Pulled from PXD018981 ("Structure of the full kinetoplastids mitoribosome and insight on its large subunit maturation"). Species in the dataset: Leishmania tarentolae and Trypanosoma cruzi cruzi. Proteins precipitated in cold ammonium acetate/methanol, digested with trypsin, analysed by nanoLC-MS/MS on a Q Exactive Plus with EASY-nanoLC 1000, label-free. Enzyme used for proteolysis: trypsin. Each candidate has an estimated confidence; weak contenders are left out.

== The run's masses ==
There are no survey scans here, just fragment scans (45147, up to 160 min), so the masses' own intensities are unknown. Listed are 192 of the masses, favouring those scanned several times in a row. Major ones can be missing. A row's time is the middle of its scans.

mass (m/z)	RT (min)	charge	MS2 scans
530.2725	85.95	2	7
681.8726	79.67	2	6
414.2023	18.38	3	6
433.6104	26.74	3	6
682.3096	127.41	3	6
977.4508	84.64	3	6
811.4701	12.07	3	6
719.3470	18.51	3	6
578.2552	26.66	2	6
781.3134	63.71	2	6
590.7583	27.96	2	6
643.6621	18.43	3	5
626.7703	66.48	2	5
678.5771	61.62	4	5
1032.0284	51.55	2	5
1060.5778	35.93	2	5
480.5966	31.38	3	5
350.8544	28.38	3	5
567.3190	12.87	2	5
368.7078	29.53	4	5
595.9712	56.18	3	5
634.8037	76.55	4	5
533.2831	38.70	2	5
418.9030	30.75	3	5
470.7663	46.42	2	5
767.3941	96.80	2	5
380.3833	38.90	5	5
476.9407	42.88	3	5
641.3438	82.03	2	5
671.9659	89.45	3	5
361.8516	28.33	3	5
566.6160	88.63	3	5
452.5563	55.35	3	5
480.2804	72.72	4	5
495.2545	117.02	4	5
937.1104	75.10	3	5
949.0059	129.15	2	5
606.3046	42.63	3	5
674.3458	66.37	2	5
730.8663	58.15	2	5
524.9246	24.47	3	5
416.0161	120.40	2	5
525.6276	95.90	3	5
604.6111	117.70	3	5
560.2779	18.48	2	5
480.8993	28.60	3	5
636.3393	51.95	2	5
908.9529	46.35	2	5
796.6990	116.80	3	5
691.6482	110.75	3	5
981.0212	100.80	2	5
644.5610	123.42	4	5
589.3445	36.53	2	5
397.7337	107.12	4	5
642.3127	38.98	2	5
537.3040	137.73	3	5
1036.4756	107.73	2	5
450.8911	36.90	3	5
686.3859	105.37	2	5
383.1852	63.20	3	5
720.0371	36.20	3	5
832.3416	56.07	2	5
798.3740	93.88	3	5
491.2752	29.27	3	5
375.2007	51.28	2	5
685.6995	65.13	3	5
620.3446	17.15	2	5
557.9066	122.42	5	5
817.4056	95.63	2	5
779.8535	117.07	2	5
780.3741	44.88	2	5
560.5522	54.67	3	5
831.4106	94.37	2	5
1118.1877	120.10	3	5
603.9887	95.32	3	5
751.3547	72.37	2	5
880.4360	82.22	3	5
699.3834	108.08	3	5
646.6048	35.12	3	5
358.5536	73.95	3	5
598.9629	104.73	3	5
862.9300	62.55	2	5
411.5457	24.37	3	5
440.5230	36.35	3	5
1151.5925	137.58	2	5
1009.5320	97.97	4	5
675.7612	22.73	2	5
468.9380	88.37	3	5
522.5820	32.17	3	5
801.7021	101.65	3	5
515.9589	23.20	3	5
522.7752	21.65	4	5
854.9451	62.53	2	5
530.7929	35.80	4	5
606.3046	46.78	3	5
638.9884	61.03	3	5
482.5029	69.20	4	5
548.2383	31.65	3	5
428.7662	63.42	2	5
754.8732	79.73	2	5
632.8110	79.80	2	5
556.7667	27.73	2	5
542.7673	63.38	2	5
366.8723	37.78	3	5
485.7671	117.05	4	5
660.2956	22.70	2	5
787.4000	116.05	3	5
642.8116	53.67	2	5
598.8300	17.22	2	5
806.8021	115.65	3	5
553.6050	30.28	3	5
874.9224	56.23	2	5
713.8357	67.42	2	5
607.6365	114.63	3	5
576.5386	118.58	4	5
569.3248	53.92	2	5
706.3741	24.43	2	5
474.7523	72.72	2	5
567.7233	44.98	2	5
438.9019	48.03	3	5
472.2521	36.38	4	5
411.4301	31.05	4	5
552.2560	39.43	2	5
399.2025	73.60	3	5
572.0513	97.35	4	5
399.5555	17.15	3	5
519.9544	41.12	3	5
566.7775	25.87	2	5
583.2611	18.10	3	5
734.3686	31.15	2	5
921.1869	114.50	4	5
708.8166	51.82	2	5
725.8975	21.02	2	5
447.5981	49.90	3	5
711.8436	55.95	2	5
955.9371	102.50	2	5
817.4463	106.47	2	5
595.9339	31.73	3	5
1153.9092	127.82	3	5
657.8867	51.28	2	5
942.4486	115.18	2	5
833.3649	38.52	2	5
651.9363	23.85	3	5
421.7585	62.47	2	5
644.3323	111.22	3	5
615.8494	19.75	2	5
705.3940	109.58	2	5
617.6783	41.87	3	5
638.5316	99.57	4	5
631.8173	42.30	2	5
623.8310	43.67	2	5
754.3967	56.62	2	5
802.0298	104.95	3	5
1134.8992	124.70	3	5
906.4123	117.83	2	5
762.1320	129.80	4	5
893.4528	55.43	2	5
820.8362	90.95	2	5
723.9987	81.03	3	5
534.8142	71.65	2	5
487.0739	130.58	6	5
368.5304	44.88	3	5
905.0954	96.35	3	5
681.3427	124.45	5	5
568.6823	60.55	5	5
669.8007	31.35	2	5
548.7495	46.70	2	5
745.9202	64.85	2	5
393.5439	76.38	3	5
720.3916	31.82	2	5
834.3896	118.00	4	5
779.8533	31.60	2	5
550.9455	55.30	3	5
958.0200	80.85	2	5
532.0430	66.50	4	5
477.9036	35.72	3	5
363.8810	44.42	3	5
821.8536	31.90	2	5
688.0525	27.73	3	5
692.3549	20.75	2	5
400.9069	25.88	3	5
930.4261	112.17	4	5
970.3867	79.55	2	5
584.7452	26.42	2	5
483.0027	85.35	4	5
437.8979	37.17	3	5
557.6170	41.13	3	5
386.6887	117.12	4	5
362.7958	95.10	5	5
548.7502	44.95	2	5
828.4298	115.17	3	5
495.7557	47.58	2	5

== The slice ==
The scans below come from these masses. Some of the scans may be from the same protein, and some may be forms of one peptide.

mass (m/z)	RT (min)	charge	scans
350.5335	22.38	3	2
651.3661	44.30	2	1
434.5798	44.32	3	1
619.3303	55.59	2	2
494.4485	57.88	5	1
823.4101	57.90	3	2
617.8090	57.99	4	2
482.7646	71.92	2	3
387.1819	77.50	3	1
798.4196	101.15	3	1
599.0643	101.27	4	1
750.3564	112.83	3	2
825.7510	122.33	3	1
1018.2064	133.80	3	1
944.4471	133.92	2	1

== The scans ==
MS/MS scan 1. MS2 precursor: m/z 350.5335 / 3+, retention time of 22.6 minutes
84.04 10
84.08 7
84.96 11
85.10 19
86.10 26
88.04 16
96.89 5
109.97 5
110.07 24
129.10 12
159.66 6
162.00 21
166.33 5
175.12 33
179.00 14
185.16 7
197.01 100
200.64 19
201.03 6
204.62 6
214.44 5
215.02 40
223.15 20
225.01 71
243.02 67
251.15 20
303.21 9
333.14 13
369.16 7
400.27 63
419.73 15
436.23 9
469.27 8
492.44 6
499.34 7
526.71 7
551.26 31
Top candidate: HIGQDVPKR
Est. probability: 0.99
Marked peaks:
  175.12 y1
  303.21 y2
  400.27 y3
  200.64 y3++
  499.34 y4
  251.15 b2
  436.23 b4
  551.26 b5
  223.15 a2
  84.04 imm(Q-NH3)
  84.08 imm(K-NH3)
  86.10 imm(L/I)
  88.04 imm(D)
  110.07 imm(H)

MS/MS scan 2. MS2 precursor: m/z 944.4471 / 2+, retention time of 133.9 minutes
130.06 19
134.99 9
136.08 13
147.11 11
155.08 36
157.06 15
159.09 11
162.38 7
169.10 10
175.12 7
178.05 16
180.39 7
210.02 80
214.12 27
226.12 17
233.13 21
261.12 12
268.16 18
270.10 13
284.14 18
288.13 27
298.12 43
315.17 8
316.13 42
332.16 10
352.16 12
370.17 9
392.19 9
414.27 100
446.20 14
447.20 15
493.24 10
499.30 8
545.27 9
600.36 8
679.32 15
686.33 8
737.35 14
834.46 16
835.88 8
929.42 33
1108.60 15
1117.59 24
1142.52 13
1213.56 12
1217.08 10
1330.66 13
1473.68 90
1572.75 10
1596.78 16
Top candidate: EWVPYANVSYWTMNK
Est. probability: 0.90
Marked peaks:
  147.11 y1
  392.19 y3
  493.24 y4
  679.32 y5
  929.42 y7
  1142.52 y9
  1213.56 y10
  1473.68 y12
  1572.75 y13
  316.13 b2
  298.12 b2-H2O
  288.13 a2
  332.16 int(PYA)
  446.20 int(PYAN)
  545.27 int(PYANV)
  136.08 imm(Y)
  159.09 imm(W)

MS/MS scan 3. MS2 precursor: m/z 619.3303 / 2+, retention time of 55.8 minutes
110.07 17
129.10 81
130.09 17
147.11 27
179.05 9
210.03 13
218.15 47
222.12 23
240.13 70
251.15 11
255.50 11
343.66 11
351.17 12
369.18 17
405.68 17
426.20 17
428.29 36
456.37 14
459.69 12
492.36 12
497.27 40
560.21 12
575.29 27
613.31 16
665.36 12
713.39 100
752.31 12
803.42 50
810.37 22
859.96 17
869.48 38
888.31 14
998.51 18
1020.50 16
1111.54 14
Top candidate: no reliable match

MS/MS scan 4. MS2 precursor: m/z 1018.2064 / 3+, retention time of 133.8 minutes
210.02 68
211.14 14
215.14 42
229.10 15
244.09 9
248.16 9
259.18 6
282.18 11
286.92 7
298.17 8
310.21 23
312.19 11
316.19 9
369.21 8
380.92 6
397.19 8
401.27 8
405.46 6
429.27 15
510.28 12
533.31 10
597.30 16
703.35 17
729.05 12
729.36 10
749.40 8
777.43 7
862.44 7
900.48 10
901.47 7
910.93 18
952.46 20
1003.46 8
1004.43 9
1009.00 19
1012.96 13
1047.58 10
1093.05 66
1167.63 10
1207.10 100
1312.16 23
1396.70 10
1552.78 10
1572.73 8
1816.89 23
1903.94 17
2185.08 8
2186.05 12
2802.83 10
Top candidate: unknown

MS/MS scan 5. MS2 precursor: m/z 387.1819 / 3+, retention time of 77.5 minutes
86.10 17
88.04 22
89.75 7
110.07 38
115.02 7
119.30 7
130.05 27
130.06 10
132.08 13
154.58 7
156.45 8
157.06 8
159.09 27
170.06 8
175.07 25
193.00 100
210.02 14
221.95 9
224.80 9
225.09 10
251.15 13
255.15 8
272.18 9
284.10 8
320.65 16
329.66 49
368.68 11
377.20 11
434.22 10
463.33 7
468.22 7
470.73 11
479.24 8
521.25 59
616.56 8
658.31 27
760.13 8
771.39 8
Top candidate: DSWLHSVC[Carbamidomethyl]R
Est. probability: 0.99
Marked peaks:
  434.22 y3
  521.25 y4
  658.31 y5
  329.66 y5++
  771.39 y6
  479.24 y7++
  320.65 y5-H2O++
  377.20 y6-H2O++
  470.73 y7-NH3++
  88.04 a1
  175.07 a2
  251.15 int(LH)
  86.10 imm(L/I)
  110.07 imm(H)
  159.09 imm(W)

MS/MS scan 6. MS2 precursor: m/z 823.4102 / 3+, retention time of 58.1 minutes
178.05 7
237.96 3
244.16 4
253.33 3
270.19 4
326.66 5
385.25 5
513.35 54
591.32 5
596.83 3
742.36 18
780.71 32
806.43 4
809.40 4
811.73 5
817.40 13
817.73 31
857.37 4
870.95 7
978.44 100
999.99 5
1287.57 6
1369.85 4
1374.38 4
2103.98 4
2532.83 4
Top candidate: AAGGGREEESTLEGERNPDLRPK
Est. probability: 0.90
Marked peaks:
  244.16 y2
  513.35 y4
  591.32 y10++
  806.43 y14++
  870.95 y15++
  999.99 y17++
  857.37 b9
  1287.57 b13
  978.44 b19++
  817.40 precursor-H2O+++
  817.73 precursor-NH3+++
  270.19 int(LR)

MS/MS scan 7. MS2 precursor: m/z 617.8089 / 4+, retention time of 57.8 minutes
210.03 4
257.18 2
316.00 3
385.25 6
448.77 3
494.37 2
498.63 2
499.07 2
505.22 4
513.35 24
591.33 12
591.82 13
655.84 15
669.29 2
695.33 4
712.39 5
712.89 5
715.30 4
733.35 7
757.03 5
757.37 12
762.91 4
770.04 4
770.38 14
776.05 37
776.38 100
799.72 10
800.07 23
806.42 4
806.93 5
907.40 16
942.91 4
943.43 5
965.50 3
Same neutral mass as scan 6, at another charge and at about the same time. Recurring here: that scan's y4, y10++ and y14++.
Top candidate: AAGGGREEESTLEGERNPDLRPK
Est. probability: 0.90
Marked peaks:
  513.35 y4
  257.18 y4++
  591.33 y10++
  655.84 y11++
  712.39 y12++
  762.91 y13++
  806.42 y14++
  757.03 y20+++
  776.05 y21+++
  799.72 y22+++
  591.82 y10++ iso1
  712.89 y12++ iso1
  757.37 y20+++ iso1
  776.38 y21+++ iso1
  800.07 y22+++ iso1
  806.93 y14++ iso1

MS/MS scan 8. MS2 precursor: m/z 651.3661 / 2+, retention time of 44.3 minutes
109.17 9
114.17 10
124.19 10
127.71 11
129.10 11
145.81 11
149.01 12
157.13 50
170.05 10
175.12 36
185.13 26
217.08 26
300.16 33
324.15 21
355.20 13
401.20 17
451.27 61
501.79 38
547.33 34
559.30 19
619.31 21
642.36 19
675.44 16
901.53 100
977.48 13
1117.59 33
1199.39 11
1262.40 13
Top candidate: ALDTPEKPFKR
Est. probability: 0.99
Marked peaks:
  175.12 y1
  547.33 y4
  675.44 y5
  901.53 y7
  451.27 y7++
  501.79 y8++
  1117.59 y9
  559.30 y9++
  185.13 b2
  300.16 b3
  401.20 b4
  157.13 a2
  642.36 precursor-H2O++
  217.08 int(DT)
  355.20 int(PEK)

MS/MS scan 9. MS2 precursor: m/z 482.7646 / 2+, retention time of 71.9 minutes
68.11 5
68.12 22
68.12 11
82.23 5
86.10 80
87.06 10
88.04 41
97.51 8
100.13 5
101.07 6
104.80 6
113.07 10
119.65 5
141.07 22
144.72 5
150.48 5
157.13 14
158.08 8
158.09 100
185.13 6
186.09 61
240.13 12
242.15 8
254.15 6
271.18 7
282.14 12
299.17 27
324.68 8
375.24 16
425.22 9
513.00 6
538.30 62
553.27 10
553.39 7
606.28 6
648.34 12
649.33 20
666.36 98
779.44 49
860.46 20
Top candidate: NALQYSRI
Est. probability: 0.99
Marked peaks:
  375.24 y3
  538.30 y4
  666.36 y5
  779.44 y6
  186.09 b2
  299.17 b3
  648.34 y5-H2O
  649.33 y5-NH3
  324.68 y5-H2O++
  282.14 b3-NH3
  87.06 a1
  158.09 a2
  271.18 a3
  157.13 int(AL-CO)
  185.13 int(AL)
  242.15 int(LQ)
  86.10 imm(L/I)
  101.07 imm(Q)

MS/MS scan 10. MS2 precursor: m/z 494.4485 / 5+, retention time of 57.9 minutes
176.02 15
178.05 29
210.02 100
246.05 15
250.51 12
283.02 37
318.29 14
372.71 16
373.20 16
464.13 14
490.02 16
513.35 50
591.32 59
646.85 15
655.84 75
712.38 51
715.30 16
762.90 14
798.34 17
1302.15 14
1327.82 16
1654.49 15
Same neutral mass as scan 7, in a different charge state and at about the same time. The peaks in common include that scan's y4, y10++, y11++, y12++ and y13++.
Top candidate: AAGGGREEESTLEGERNPDLRPK
Est. probability: 0.60
Other candidates: other (0.40)
Marked peaks:
  513.35 y4
  591.32 y10++
  655.84 y11++
  712.38 y12++
  762.90 y13++

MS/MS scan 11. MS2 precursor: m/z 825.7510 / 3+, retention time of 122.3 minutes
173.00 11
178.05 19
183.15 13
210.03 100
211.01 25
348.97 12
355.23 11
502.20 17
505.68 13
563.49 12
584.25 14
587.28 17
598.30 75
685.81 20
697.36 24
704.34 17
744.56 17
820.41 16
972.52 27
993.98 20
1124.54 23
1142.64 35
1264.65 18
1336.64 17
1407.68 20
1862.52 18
Top candidate: KVTC[Carbamidomethyl]FQYNQYGLFKVPYYR isolated at M+1
Est. probability: 0.55
Other candidates: other (0.45)
Marked peaks:
  598.30 y4
  697.36 y5
  972.52 y7
  1142.64 y9

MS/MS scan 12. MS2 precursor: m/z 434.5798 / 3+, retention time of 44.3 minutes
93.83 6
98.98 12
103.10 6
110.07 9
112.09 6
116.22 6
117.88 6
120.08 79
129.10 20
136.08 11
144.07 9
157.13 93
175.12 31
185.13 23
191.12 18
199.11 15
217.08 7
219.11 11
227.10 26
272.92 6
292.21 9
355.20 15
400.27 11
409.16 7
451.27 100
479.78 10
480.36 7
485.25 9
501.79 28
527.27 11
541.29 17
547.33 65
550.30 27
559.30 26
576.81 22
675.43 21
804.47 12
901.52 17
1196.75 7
The same neutral mass as scan 8, in a different charge state and at about the same time. The peaks in common include scan 8's b2, y1, y4, y5, y7, y7++, y8++ and y9++.
Top candidate: ALDTPEKPFKR
Est. probability: 0.99
Marked peaks:
  175.12 y1
  547.33 y4
  675.43 y5
  804.47 y6
  901.52 y7
  451.27 y7++
  501.79 y8++
  559.30 y9++
  185.13 b2
  550.30 y9-H2O++
  157.13 a2
  199.11 int(TP)
  217.08 int(DT)
  227.10 int(PE)
  355.20 int(PEK)
  120.08 imm(F)

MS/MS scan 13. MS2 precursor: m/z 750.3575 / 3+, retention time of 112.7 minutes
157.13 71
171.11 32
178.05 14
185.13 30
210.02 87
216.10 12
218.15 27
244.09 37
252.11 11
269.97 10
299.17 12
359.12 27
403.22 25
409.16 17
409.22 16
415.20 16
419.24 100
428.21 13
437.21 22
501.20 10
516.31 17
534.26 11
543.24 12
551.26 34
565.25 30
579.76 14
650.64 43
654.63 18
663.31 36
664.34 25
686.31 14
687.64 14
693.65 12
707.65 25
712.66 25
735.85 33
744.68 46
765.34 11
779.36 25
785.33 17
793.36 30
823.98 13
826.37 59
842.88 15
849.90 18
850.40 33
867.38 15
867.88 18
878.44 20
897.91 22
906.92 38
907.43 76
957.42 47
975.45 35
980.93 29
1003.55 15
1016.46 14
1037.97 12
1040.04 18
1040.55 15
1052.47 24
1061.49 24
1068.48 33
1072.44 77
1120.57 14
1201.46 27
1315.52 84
Top candidate: not identified

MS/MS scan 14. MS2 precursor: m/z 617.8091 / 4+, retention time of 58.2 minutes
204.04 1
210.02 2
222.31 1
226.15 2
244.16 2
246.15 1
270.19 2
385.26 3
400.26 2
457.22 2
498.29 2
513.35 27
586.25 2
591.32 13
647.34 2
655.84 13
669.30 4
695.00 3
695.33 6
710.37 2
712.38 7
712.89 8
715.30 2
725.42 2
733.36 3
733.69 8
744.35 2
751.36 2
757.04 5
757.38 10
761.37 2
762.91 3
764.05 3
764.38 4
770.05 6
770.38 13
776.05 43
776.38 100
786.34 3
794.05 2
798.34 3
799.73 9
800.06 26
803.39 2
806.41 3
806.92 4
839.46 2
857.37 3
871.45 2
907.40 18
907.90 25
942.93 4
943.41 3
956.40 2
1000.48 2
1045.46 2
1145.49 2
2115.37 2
The same precursor as scan 7 and at about the same time. The peaks in common include scan 7's y10++, y11++, y12++, y13++, y14++, y20+++, y21+++ and y22+++.
Top candidate: AAGGGREEESTLEGERNPDLRPK
Est. probability: 0.99
Marked peaks:
  244.16 y2
  400.26 y3
  513.35 y4
  725.42 y6
  839.46 y7
  498.29 y8++
  591.32 y10++
  655.84 y11++
  712.38 y12++
  762.91 y13++
  806.41 y14++
  757.04 y20+++
  776.05 y21+++
  799.73 y22+++
  857.37 b9
  1045.46 b11
  226.15 y2-H2O
  647.34 y11-NH3++
  712.89 y12++ iso1
  757.38 y20+++ iso1
  776.38 y21+++ iso1
  800.06 y22+++ iso1
  806.92 y14++ iso1

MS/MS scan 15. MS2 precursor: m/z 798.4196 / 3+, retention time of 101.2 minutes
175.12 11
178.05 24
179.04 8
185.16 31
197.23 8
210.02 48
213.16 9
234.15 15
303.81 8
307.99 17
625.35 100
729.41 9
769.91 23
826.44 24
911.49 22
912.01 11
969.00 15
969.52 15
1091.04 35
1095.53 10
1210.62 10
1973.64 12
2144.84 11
Top candidate: VIDEDGLLSSDPGSKYTTALRR
Est. probability: 0.90
Marked peaks:
  175.12 y1
  625.35 y11++
  769.91 y14++
  826.44 y15++
  911.49 y17++
  969.00 y18++
  1091.04 y20++
  213.16 b2
  185.16 a2

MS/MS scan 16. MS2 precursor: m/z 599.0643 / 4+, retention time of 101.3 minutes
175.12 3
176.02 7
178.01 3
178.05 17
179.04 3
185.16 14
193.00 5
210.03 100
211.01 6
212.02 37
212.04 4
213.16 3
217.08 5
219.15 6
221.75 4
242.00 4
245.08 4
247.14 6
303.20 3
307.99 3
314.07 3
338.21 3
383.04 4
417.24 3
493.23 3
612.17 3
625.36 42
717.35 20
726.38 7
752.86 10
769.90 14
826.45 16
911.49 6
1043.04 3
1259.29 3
Same neutral mass as scan 15, at another charge and at about the same time. The peaks in common include that scan's b2, y1, y11++, y14++, y15++ and y17++.
Top candidate: VIDEDGLLSSDPGSKYTTALRR
Est. probability: 0.90
Marked peaks:
  175.12 y1
  625.36 y11++
  417.24 y11+++
  726.38 y13++
  769.90 y14++
  826.45 y15++
  911.49 y17++
  213.16 b2
  185.16 a2

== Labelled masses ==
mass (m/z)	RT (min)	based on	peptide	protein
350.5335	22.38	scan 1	HIGQDVPKR	Uncharacterized protein (A0A2V2XAU4)
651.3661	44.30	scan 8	ALDTPEKPFKR	Uncharacterized protein (A0A2V2X1U2)
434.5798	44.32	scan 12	ALDTPEKPFKR	Uncharacterized protein (A0A2V2X1U2)
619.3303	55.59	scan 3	not assigned	-
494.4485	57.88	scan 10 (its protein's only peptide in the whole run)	AAGGGREEESTLEGERNPDLRPK (uncertain)	Treble clef zinc finger domain-containing protein (A0A2V2X4U2), if the peptide is right (rests on one peptide)
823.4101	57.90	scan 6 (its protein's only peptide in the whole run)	AAGGGREEESTLEGERNPDLRPK	Treble clef zinc finger domain-containing protein (A0A2V2X4U2) (rests on one peptide)
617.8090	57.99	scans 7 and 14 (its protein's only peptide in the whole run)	AAGGGREEESTLEGERNPDLRPK	Treble clef zinc finger domain-containing protein (A0A2V2X4U2) (rests on one peptide)
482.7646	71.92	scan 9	NALQYSRI	Uncharacterized protein (A0A2V2XAU4)
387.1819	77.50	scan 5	DSWLHSVC[Carbamidomethyl]R	Uncharacterized protein (A0A2V2XAU4)
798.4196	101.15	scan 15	VIDEDGLLSSDPGSKYTTALRR	Uncharacterized protein (A0A2V2X1U2)
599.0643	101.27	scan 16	VIDEDGLLSSDPGSKYTTALRR	Uncharacterized protein (A0A2V2X1U2)
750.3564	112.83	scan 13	not assigned	-
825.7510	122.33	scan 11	KVTC[Carbamidomethyl]FQYNQYGLFKVPYYR isolated at M+1 (uncertain)	Uncharacterized protein (A0A2V2XAU4), if the peptide is right
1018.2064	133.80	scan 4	not assigned	-
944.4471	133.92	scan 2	EWVPYANVSYWTMNK	Uncharacterized protein (A0A2V2XAU4)

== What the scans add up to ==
- Scans 1, 2, 5 and 9: 4 peptides of Uncharacterized protein (C3747_15g391, A0A2V2XAU4, Trypanosoma cruzi). These scans cover residues 12-20, 38-46, 106-120 and 159-166 of its 166 residues. Scan 11 may belong here too.
- Scans 8, 12, 15 and 16: 2 peptides of Uncharacterized protein (C3747_35g288, A0A2V2X1U2, Trypanosoma cruzi). These scans cover residues 107-128 and 381-391 of its 479 residues.